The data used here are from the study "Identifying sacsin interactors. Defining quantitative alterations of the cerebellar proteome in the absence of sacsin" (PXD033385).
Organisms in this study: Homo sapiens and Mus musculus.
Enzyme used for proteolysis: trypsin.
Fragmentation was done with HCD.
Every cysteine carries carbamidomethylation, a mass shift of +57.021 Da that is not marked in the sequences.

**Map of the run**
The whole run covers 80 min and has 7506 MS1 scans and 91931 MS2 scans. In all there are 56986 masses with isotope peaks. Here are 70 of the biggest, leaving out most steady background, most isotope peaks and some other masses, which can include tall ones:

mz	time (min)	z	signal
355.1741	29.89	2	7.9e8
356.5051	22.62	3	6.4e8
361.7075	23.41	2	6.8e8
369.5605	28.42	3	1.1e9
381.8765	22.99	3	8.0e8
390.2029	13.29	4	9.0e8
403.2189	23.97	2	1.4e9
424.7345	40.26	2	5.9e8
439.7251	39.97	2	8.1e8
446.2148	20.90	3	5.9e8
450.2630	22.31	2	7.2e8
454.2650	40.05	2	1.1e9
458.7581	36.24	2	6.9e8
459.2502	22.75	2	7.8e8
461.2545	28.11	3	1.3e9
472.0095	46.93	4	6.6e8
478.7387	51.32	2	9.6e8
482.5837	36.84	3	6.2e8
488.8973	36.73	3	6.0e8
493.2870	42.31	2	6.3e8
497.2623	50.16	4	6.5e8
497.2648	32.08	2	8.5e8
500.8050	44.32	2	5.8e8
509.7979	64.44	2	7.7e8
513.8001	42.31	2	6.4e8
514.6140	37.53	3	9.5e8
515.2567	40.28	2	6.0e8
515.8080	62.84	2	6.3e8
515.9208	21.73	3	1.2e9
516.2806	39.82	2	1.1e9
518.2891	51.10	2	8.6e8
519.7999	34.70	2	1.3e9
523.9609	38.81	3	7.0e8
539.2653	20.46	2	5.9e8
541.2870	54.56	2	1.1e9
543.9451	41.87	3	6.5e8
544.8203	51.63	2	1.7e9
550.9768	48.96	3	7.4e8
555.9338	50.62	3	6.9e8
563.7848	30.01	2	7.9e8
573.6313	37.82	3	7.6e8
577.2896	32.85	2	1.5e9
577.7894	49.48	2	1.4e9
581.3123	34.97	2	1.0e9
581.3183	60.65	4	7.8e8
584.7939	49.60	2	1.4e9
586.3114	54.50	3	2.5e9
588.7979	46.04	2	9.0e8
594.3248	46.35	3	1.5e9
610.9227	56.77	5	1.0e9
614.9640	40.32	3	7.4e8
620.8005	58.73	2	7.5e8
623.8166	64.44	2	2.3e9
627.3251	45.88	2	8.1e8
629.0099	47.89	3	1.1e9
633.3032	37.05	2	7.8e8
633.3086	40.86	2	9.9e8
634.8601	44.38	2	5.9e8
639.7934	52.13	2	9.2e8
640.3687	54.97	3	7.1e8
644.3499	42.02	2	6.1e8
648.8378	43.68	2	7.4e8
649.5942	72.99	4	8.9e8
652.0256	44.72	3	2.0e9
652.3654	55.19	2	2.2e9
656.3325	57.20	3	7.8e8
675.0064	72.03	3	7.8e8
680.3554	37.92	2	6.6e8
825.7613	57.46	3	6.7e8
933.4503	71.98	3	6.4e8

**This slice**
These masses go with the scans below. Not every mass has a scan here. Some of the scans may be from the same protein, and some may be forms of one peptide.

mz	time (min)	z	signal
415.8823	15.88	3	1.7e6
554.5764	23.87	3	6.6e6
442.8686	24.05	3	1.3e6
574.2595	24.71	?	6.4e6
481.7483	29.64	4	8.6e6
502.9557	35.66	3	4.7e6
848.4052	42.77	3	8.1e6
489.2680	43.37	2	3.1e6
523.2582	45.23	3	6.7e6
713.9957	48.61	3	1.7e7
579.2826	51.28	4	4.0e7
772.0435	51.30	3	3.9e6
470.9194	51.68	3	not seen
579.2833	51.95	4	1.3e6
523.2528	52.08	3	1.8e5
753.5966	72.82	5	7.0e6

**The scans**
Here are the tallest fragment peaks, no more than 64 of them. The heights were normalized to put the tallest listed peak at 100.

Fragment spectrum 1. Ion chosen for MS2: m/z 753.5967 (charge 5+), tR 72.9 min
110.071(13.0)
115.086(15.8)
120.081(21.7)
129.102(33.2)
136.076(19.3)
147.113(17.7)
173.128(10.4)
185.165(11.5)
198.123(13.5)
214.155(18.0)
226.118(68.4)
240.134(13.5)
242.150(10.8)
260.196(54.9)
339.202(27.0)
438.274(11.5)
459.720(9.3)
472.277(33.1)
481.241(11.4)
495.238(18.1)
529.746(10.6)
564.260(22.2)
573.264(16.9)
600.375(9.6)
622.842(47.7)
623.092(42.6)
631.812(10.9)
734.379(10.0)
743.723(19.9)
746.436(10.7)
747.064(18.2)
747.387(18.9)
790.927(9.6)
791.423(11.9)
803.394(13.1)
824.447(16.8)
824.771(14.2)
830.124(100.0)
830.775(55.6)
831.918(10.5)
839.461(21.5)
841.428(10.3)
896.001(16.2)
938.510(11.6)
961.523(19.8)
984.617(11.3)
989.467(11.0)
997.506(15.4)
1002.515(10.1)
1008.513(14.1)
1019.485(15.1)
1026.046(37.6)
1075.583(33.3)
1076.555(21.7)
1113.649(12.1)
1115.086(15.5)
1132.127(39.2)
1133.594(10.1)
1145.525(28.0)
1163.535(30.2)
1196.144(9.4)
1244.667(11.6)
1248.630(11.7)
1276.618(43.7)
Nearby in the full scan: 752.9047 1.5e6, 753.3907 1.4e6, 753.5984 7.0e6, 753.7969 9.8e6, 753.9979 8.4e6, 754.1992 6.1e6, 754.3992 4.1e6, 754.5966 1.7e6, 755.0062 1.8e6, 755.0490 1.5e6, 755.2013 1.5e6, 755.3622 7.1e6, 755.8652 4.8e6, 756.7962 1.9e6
Leading candidate: GSIM(ox)LDREASSLPQLVEMIADHQIETGLLKPDLK - 0.99
Explained peaks: {"imm H": 110.071, "y1-H2O": 129.102, "y1": 147.113, "int PQ-CO": 198.123, "int QL-CO": 214.155, "int PQ": 226.118, "b3-H2O": 240.134, "int QL": 242.150, "y2": 260.196, "int LPQ": 339.202, "int PQLV": 438.274, "b8++": 459.720, "y4": 472.277, "b9++": 495.238, "b10-H2O++": 529.746, "b11-H2O++": 573.264, "y5": 600.375, "y13++": 746.436, "y22+++": 830.124, "y15++": 839.461, "y16++": 896.001, "y17++": 961.523, "y9": 984.617, "b9": 989.467, "y18++": 1026.046, "y19++": 1075.583, "y10": 1113.649, "y20++": 1132.127, "b11-H2O": 1145.525, "b11": 1163.535, "y21++": 1196.144, "y22++": 1244.667, "a12": 1248.630, "b12": 1276.618}

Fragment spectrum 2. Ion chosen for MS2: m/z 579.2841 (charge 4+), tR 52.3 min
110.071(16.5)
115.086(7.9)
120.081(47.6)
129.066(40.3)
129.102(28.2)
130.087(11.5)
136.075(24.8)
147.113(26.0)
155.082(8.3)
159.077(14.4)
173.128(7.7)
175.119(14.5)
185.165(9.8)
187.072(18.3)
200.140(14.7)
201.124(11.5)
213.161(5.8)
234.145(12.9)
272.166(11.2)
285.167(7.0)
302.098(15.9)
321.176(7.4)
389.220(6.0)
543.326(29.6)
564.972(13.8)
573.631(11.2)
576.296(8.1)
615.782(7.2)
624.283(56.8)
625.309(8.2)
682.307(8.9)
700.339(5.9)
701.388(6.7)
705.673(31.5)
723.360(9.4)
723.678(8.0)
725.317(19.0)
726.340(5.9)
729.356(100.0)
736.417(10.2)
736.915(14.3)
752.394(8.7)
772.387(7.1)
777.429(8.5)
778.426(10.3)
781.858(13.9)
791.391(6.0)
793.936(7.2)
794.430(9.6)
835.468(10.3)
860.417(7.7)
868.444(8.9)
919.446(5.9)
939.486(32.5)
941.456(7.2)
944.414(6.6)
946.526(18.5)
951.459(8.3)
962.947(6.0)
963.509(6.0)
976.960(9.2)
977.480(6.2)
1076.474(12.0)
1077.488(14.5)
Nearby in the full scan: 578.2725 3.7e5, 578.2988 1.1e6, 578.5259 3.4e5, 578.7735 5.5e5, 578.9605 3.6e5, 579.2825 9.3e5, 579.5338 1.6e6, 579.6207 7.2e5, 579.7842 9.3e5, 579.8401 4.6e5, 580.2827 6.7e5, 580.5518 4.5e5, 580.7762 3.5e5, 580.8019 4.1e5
Leading candidate: GAAGRPLELSDFRMEESFSSK - 0.99
Explained peaks: {"imm F": 120.081, "b2": 129.066, "y1-H2O": 129.102, "y1-NH3": 130.087, "y1": 147.113, "int LS-CO": 173.128, "int LS": 201.124, "y2": 234.145, "int AGR": 285.167, "y3": 321.176, "y10-NH3++": 615.782, "y10++": 624.283, "y18+++": 705.673, "y12++": 725.317, "y19+++": 729.356, "b8": 752.394, "y13++": 781.858, "y8": 944.414, "y16++": 951.459}

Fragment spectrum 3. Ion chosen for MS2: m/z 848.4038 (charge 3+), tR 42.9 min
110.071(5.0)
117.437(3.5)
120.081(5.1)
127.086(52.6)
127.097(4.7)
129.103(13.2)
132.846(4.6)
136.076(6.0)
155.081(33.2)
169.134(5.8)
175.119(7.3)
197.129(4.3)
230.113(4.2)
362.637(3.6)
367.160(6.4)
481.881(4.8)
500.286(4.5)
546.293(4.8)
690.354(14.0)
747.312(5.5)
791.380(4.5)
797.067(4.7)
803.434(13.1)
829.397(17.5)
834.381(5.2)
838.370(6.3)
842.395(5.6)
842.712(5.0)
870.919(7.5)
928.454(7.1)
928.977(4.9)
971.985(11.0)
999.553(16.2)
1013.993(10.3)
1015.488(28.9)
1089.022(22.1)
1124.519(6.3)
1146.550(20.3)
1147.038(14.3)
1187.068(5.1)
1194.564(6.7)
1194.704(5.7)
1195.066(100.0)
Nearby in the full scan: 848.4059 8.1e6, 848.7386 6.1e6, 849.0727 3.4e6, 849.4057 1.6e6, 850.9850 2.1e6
Leading candidate: GPPDFSSDEEREPTPVLGSGASVGR - 0.90
Explained peaks: {"imm F": 120.081, "a2": 127.086, "b2": 155.081, "int PV-CO": 169.134, "y1": 175.119, "int PV": 197.129, "b4": 367.160, "y11++": 500.286, "y6": 546.293, "y8": 690.354, "y9": 803.434, "y24+++": 829.397, "p-H2O+++": 842.395, "y18++": 928.454, "y19++": 971.985, "y11": 999.553, "y20++": 1015.488, "y21++": 1089.022, "y22++": 1146.550, "y23++": 1195.066}

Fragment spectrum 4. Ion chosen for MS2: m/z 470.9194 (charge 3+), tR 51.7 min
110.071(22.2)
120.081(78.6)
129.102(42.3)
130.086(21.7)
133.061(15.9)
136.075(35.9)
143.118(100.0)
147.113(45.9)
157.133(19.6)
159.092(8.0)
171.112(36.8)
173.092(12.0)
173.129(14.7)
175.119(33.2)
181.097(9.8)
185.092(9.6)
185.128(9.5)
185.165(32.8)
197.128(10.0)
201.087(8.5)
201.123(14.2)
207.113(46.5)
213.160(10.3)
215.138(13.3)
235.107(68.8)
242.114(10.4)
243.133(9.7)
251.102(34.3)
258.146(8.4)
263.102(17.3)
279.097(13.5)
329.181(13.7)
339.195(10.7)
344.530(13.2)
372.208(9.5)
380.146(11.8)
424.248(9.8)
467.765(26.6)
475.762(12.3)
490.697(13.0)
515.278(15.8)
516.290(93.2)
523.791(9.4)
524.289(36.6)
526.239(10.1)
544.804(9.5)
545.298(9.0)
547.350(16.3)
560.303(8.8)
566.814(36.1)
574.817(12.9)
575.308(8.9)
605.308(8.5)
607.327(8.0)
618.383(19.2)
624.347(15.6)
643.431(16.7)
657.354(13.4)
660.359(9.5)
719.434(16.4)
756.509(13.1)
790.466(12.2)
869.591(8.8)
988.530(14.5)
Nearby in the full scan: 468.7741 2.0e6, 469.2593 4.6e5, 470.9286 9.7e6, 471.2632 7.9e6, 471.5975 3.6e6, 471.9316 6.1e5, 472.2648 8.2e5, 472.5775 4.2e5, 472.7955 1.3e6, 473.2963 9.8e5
Leading candidate: GLSFSEATASTLVK - 0.99
Explained peaks: {"imm F": 120.081, "y1-H2O": 129.102, "y1-NH3": 130.086, "a2": 143.118, "y1": 147.113, "b2": 171.112, "b3": 258.146, "y5": 547.350, "y6": 618.383, "y7": 719.434, "y8": 790.466, "y10-H2O": 988.530}

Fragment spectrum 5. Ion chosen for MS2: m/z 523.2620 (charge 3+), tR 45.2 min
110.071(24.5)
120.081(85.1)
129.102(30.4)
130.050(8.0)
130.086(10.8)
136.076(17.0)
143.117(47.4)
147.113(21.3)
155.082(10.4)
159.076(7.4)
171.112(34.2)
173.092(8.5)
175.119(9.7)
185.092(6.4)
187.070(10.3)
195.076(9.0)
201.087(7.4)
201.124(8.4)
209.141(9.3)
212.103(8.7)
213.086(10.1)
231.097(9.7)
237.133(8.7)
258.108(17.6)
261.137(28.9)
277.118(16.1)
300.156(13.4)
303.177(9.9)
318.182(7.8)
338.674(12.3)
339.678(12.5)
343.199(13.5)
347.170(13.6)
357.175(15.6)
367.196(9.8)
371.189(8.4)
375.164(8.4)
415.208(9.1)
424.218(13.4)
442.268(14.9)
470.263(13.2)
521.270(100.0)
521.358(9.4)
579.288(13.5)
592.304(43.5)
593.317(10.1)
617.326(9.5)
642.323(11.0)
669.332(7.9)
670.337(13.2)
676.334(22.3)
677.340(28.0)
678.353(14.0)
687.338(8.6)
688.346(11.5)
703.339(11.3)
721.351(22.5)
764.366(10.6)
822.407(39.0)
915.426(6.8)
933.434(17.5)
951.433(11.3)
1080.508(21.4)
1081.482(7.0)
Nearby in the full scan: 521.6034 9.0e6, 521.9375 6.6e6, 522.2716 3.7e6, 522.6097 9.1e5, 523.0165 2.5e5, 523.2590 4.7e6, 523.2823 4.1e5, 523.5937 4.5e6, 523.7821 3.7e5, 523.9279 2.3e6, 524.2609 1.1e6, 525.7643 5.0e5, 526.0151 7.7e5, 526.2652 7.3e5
Leading candidate: VAEGIFETEAPGGYK - 0.90
Explained peaks: {"imm F": 120.081, "y1-H2O": 129.102, "y1-NH3": 130.086, "imm Y": 136.076, "a2": 143.117, "y1": 147.113, "int PG": 155.082, "int EG-CO": 159.076, "b2": 171.112, "int AE-CO": 173.092, "int EG": 187.070, "int AE": 201.087, "int PGG": 212.103, "int ET-H2O": 213.086, "int ET": 231.097, "int AEG": 258.108, "y5++": 261.137, "int FE": 277.118, "b3": 300.156, "int GIF": 318.182, "b4": 357.175, "y3": 367.196, "int AEGI": 371.189, "int PGGY": 375.164, "y4": 424.218, "a5": 442.268, "b5": 470.263, "y5": 521.270, "y6": 592.304, "b6": 617.326, "y7-H2O": 703.339, "y7": 721.351, "y8": 822.407, "y9-H2O": 933.434, "y9": 951.433, "y10-H2O": 1080.508, "y10-NH3": 1081.482}

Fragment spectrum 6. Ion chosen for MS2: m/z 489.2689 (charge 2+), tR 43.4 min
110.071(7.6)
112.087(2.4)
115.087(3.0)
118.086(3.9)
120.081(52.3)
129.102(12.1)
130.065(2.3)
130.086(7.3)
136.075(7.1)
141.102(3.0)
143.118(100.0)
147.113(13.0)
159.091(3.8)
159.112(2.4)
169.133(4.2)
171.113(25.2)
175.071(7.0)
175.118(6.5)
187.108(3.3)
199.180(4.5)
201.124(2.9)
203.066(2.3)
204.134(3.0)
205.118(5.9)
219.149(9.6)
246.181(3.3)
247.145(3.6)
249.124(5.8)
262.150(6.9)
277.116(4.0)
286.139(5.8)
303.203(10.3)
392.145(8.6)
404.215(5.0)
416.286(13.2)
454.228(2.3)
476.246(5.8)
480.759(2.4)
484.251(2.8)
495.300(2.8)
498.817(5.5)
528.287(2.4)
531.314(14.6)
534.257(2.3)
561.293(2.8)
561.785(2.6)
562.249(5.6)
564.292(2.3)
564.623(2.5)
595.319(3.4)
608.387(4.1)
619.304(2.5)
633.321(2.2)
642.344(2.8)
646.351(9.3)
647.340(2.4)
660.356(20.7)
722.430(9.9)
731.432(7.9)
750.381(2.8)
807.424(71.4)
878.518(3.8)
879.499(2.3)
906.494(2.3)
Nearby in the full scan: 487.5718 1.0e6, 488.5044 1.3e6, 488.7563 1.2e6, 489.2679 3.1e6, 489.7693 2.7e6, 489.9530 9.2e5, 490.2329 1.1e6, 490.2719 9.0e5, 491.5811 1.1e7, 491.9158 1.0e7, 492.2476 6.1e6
Leading candidate: AVFEDLGVK - 0.99
Explained peaks: {"imm F": 120.081, "y1-H2O": 129.102, "y1-NH3": 130.086, "a2": 143.118, "y1": 147.113, "b2": 171.113, "int VF-CO": 219.149, "y2": 246.181, "int VF": 247.145, "int FE-CO": 249.124, "int FE": 277.116, "int DLG": 286.139, "y3": 303.203, "int FED": 392.145, "y7++": 404.215, "y4": 416.286, "p-NH3++": 480.759, "y5": 531.314, "a5": 534.257, "b5": 562.249, "y6-H2O": 642.344, "y6": 660.356, "y7": 807.424, "y8": 906.494}

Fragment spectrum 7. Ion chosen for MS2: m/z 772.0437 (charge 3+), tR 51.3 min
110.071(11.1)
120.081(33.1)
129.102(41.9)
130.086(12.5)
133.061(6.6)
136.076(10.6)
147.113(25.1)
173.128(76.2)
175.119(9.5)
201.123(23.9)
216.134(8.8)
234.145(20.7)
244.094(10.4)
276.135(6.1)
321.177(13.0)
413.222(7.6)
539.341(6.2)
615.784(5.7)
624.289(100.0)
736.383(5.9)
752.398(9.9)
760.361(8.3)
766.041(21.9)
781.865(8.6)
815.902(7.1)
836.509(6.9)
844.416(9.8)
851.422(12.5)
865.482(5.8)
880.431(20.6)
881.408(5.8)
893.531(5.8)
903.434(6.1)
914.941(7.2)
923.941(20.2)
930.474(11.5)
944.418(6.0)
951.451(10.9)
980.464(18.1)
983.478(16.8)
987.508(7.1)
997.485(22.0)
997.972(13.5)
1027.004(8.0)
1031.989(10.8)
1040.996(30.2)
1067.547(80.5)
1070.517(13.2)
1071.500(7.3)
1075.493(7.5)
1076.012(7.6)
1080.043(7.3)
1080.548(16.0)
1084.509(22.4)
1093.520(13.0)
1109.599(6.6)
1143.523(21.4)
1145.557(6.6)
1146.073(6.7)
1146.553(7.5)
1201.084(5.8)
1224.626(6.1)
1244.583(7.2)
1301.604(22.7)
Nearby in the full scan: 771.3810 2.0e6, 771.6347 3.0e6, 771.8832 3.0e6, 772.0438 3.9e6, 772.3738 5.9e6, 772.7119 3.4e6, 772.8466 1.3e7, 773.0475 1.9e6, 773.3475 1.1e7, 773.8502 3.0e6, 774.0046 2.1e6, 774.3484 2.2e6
The same neutral mass as scan 2, in a different charge state. The peaks in common include that scan's b8, y1, y2, y3, y8, y10++, y13++ and y16++.
Leading candidate: GAAGRPLELSDFRMEESFSSK - 0.99
Explained peaks: {"imm F": 120.081, "y1-H2O": 129.102, "y1-NH3": 130.086, "y1": 147.113, "int LS-CO": 173.128, "int LS": 201.123, "y2-H2O": 216.134, "y2": 234.145, "y3": 321.177, "b5": 413.222, "y10-NH3++": 615.784, "y10++": 624.289, "b8": 752.398, "p-H2O+++": 766.041, "y13++": 781.865, "b15++": 815.902, "b9": 865.482, "b16++": 880.431, "b17-H2O++": 914.941, "b17++": 923.941, "y8": 944.418, "y16++": 951.451, "b18++": 997.485, "b19-H2O++": 1031.989, "b19++": 1040.996, "b11": 1067.547, "b20-H2O++": 1075.493, "b20-NH3++": 1076.012, "b20++": 1084.509, "y19++": 1093.520}
Apparently also in the isolation window: DQGTYEDYVEGLR/2 at m/z 772.85, with y1 175.119, b2 244.094, y7 851.422, y8 980.464, y10 1244.583, y11 1301.604

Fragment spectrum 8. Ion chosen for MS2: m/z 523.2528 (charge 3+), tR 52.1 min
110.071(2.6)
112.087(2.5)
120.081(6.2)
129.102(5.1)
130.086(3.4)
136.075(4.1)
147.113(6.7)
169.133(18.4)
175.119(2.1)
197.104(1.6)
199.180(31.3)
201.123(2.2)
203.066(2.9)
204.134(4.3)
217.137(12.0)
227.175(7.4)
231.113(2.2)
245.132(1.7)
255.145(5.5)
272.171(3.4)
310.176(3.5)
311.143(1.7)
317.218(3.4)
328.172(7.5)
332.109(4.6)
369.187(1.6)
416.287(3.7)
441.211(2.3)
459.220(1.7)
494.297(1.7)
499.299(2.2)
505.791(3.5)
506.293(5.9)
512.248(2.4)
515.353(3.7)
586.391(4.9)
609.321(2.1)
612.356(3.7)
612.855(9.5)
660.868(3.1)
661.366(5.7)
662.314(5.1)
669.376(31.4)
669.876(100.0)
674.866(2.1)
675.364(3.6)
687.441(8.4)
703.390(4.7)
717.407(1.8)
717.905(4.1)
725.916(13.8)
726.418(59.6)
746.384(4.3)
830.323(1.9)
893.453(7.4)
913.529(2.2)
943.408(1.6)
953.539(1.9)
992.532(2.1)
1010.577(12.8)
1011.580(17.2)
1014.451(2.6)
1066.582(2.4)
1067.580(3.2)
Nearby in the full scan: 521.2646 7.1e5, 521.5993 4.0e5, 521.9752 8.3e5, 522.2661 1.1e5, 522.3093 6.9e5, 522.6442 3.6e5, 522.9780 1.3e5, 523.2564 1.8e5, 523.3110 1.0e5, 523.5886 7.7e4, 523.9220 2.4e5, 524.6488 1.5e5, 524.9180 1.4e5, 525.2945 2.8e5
Leading candidate: LMSDEVFHDIAYK - 0.90
Explained peaks: {"imm H": 110.071, "imm F": 120.081, "y1-H2O": 129.102, "y1-NH3": 130.086, "imm Y": 136.075, "y1": 147.113, "a2": 217.137, "b2": 245.132, "y2": 310.176, "y4": 494.297, "y5": 609.321, "y11++": 662.314, "y6": 746.384, "y7": 893.453}

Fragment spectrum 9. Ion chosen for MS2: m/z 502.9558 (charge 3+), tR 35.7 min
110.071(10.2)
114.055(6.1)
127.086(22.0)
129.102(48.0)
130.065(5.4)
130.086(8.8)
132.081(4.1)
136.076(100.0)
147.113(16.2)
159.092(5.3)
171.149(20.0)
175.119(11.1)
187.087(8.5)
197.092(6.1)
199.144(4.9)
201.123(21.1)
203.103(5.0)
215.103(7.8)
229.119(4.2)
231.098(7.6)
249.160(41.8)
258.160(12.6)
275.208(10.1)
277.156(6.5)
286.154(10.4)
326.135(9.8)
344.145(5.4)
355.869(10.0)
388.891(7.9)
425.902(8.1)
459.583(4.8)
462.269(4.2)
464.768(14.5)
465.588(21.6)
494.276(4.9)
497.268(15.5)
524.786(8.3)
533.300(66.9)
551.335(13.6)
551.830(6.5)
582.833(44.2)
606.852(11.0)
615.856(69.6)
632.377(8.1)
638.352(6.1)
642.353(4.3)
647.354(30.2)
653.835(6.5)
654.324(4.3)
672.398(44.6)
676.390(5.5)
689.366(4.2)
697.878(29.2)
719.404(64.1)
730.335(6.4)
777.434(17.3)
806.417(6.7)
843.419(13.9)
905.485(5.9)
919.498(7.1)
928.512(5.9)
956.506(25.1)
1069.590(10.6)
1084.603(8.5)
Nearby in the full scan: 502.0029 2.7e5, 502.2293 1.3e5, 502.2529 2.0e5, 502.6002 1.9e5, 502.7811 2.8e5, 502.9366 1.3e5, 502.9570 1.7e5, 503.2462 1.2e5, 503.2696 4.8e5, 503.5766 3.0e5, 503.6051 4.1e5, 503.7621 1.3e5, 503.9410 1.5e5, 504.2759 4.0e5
Leading candidate: YLESRVEEIIKK - 0.90
Explained peaks: {"y1-H2O": 129.102, "y1-NH3": 130.086, "imm Y": 136.076, "y1": 147.113, "a2": 249.160, "y2": 275.208, "b2": 277.156, "y9++": 551.335, "y10-H2O++": 606.852, "y10++": 615.856, "y11++": 672.398}
Apparently also in the isolation window: VWSVASTVR/2 at m/z 502.78, with y1 175.119, b2 286.154, y4 462.269, y6 632.377, y7 719.404, y8 905.485

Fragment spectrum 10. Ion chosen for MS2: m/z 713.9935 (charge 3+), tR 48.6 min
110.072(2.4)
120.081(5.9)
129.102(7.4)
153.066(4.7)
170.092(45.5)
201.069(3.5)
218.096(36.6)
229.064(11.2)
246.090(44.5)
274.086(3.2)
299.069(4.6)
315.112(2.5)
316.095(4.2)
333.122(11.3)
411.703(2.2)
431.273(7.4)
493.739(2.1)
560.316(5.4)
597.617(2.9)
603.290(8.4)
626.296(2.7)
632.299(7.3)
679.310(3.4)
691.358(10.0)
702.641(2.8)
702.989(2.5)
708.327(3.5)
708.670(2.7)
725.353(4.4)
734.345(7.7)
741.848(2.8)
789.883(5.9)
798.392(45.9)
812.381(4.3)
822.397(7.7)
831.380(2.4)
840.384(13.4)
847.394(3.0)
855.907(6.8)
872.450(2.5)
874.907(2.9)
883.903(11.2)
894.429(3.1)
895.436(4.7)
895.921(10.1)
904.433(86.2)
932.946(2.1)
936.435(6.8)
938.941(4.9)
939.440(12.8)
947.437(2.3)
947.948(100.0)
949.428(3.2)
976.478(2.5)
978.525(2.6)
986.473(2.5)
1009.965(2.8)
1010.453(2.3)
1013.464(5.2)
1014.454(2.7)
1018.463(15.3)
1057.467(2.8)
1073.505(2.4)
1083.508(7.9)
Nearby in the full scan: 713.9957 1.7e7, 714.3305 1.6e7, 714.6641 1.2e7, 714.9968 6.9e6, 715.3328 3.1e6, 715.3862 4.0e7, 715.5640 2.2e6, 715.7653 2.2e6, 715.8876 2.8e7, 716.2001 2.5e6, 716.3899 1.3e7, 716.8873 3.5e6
Leading candidate: NMSPDLRQDFNMMEQRK - 0.99
Explained peaks: {"imm F": 120.081, "y1-H2O": 129.102, "a2": 218.096, "b2-NH3": 229.064, "b2": 246.090, "b3-H2O": 315.112, "b3-NH3": 316.095, "b3": 333.122, "y6++": 411.703, "y3": 431.273, "y4": 560.316, "y14+++": 603.290, "y15+++": 632.299, "y5": 691.358, "p-NH3+++": 708.327, "int PDLRQD": 725.353, "y11++": 741.848, "y12-NH3++": 789.883, "y12++": 798.392, "y6": 822.397, "y13-NH3++": 847.394, "y13++": 855.907, "y14-H2O++": 895.436, "y14-NH3++": 895.921, "y14++": 904.433, "y7": 936.435, "y15-H2O++": 938.941, "y15-NH3++": 939.440, "y15++": 947.948, "y16++": 1013.464, "b9": 1057.467, "y8": 1083.508}

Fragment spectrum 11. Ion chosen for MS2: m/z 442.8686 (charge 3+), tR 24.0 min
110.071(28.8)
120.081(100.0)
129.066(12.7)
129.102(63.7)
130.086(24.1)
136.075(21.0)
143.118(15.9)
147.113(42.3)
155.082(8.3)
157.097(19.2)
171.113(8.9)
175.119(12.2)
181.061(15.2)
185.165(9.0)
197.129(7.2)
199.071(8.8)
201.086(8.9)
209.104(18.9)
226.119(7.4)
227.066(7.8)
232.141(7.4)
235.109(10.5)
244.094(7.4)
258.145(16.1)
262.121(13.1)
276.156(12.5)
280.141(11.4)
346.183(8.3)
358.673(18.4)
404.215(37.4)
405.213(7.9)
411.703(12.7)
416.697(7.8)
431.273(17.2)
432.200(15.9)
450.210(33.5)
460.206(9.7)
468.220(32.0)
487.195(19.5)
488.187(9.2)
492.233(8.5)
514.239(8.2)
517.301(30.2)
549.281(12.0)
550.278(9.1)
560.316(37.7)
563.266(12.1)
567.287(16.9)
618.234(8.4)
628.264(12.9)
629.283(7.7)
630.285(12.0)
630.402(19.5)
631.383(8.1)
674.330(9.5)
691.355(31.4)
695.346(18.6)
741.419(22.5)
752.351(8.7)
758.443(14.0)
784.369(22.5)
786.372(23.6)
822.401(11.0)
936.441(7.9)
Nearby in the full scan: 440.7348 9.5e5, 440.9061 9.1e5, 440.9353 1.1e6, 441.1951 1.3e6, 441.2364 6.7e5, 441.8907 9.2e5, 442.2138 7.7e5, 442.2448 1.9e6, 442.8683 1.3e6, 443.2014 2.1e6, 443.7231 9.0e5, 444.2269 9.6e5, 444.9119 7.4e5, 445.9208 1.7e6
Against scan 10, the neutral mass is about 813.37 Da lighter. Recurring here: scan 10's y3, y4, y5, y6, y6++ and y7. Shifted by that mass: scan 10's b9 to 244.094 (b2 here).
Leading candidate: QDFNMMEQRK - 0.99
Explained peaks: {"imm F": 120.081, "y1-H2O": 129.102, "y1-NH3": 130.086, "y1": 147.113, "b2-NH3": 227.066, "b2": 244.094, "y5++": 346.183, "y6++": 411.703, "y3": 431.273, "y7-NH3++": 460.206, "b4-H2O": 487.195, "y4": 560.316, "b5-H2O": 618.234, "y5-NH3": 674.330, "y5": 691.355, "y6": 822.401, "y7": 936.441}

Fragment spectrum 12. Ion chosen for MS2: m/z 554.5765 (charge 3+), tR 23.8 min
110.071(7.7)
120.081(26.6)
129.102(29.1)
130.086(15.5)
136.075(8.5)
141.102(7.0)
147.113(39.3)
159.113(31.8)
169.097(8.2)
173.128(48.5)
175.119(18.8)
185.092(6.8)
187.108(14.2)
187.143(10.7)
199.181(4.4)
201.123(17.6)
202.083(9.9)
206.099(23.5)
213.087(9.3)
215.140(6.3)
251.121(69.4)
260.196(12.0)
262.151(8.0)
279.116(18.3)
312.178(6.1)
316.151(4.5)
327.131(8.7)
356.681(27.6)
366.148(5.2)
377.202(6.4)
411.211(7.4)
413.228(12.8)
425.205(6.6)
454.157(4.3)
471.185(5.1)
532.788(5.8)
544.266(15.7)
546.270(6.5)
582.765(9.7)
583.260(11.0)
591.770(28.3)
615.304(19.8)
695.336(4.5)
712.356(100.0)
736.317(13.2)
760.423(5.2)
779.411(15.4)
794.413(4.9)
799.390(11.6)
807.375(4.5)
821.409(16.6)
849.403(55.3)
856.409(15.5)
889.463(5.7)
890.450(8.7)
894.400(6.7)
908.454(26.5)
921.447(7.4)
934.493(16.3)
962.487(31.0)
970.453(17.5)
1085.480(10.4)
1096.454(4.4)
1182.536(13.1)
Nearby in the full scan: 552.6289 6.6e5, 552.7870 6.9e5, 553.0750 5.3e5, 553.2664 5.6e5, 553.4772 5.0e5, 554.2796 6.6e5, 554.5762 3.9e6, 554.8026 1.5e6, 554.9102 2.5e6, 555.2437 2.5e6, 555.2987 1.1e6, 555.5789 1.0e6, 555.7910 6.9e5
Leading candidate: MFSNPDNGSPAMTHR - 0.99
Explained peaks: {"imm H": 110.071, "imm F": 120.081, "int PA-CO": 141.102, "int PA": 169.097, "y1": 175.119, "int SP": 185.092, "int SN": 202.083, "int PD": 213.087, "a2": 251.121, "b2": 279.116, "y2": 312.178, "int NPD": 327.131, "y6++": 356.681, "b3": 366.148, "y3": 413.228, "int PDNGS": 471.185, "y4": 544.266, "y11-H2O++": 582.765, "y11-NH3++": 583.260, "y11++": 591.770, "y5": 615.304, "y6-NH3": 695.336, "y6": 712.356, "y7": 799.390, "y8": 856.409, "y9": 970.453, "y10": 1085.480, "y11": 1182.536}

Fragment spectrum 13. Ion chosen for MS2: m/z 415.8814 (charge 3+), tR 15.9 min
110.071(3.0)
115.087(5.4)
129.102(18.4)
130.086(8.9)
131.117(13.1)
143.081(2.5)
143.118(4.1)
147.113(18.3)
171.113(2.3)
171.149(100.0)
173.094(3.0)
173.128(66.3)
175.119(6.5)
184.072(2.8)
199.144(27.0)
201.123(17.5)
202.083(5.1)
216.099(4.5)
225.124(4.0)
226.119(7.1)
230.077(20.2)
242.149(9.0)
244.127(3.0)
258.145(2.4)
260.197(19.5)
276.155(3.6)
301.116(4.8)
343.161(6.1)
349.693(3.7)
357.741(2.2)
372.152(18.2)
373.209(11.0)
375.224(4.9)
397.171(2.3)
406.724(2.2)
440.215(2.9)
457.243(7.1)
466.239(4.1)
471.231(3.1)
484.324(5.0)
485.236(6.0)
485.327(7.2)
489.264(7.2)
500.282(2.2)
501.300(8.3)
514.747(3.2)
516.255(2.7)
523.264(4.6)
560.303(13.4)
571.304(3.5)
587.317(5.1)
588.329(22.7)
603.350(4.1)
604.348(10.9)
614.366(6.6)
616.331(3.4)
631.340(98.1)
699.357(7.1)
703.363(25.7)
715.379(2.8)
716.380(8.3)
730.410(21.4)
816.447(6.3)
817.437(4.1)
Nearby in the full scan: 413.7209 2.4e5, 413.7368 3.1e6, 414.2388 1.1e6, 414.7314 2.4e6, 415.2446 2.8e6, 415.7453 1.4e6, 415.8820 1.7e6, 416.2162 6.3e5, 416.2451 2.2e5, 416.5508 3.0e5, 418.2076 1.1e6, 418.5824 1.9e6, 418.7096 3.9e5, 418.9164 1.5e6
Leading candidate: SLNDISDKPEK - 0.99
Explained peaks: {"y1-H2O": 129.102, "y1-NH3": 130.086, "y1": 147.113, "a2": 173.128, "b2": 201.123, "y4-H2O++": 242.149, "y2-H2O": 258.145, "y2": 276.155, "int LND": 343.161, "y3": 373.209, "y8++": 466.239, "y4": 501.300, "y9-NH3++": 514.747, "y9++": 523.264, "y5": 616.331, "y6": 703.363, "y7": 816.447}

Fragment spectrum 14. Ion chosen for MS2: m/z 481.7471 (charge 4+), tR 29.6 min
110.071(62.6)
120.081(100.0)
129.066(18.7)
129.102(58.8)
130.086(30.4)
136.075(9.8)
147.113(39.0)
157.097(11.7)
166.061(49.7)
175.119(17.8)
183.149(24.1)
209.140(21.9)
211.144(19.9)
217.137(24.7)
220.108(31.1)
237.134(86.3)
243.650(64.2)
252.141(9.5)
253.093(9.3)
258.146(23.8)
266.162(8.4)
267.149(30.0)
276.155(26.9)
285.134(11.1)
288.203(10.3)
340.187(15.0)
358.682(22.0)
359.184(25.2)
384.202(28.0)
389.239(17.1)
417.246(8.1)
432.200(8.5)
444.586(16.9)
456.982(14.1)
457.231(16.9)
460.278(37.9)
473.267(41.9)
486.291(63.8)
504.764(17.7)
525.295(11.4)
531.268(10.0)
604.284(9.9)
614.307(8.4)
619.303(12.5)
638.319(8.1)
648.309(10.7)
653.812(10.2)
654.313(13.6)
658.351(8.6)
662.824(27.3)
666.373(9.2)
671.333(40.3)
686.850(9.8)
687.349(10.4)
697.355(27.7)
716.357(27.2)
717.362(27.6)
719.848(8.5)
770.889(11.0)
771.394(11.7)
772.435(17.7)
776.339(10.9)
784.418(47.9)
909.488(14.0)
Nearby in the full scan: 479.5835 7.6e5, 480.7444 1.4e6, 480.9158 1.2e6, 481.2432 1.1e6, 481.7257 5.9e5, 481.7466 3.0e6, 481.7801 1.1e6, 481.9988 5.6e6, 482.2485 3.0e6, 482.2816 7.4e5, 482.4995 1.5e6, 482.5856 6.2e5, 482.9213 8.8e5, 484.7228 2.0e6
Leading candidate: VHFFTQDHKPSNPLEK - 0.99
Explained peaks: {"imm H": 110.071, "imm F": 120.081, "y1-H2O": 129.102, "y1-NH3": 130.086, "y1": 147.113, "int PL-CO": 183.149, "a2": 209.140, "int PL": 211.144, "b2": 237.134, "y4++": 243.650, "int DH": 253.093, "y2-H2O": 258.146, "int HK": 266.162, "y2": 276.155, "int HF": 285.134, "int PLE": 340.187, "b3": 384.202, "y3": 389.239, "int HFF": 432.200, "y15++++": 456.982, "y15++++ isotope": 457.231, "y4": 486.291, "y9++": 525.295, "b4": 531.268, "b5-H2O": 614.307, "b10++": 619.303, "y11-NH3++": 638.319, "b11-NH3++": 654.313, "b11++": 662.824, "y12++": 697.355, "b12++": 719.848, "y13++": 770.889, "y13++ isotope": 771.394, "y7": 784.418}

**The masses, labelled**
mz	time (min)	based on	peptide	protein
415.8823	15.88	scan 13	SLNDISDKPEK	Slc4a4
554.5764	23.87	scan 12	MFSNPDNGSPAMTHR	Slc4a4
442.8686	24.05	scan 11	QDFNMMEQRK	Add3
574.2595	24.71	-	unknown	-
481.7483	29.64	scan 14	VHFFTQDHKPSNPLEK	Ppm1a
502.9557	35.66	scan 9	YLESRVEEIIKK	Ppm1a
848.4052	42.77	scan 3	GPPDFSSDEEREPTPVLGSGASVGR	Tmpo
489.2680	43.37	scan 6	AVFEDLGVK	Hadha
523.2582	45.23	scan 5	VAEGIFETEAPGGYK	Glod4
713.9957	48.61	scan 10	NMSPDLRQDFNMMEQRK	Add3
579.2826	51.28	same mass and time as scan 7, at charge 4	GAAGRPLELSDFRMEESFSSK	Tmpo
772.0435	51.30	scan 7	GAAGRPLELSDFRMEESFSSK	Tmpo
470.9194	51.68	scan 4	GLSFSEATASTLVK	Add3
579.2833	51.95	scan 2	GAAGRPLELSDFRMEESFSSK	Tmpo
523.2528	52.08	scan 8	LMSDEVFHDIAYK	Slc4a4
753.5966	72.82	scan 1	GSIM(ox)LDREASSLPQLVEMIADHQIETGLLKPDLK	Slc4a4

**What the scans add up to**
- Scans 1, 8, 12 and 13: 4 peptides of Electrogenic sodium bicarbonate cotransporter 1 (Slc4a4, O88343). These scans cover residues 168-201, 237-251, 257-267 and 347-359 of its 1079 residues.
- Scans 2, 3 and 7: 2 peptides of Lamina-associated polypeptide 2, isoforms beta/delta/epsilon/gamma (Tmpo, Q61029). These scans cover residues 61-85 and 368-388 of its 452 residues.
- Scans 4, 10 and 11: 3 peptides of Gamma-adducin (Add3, Q9QYB5). These scans cover residues 40-56 and 178-191 of its 706 residues.
- Scans 9 and 14: 2 peptides of Protein phosphatase 1A (Ppm1a, P49443). These scans cover residues 157-172 and 311-322 of its 382 residues.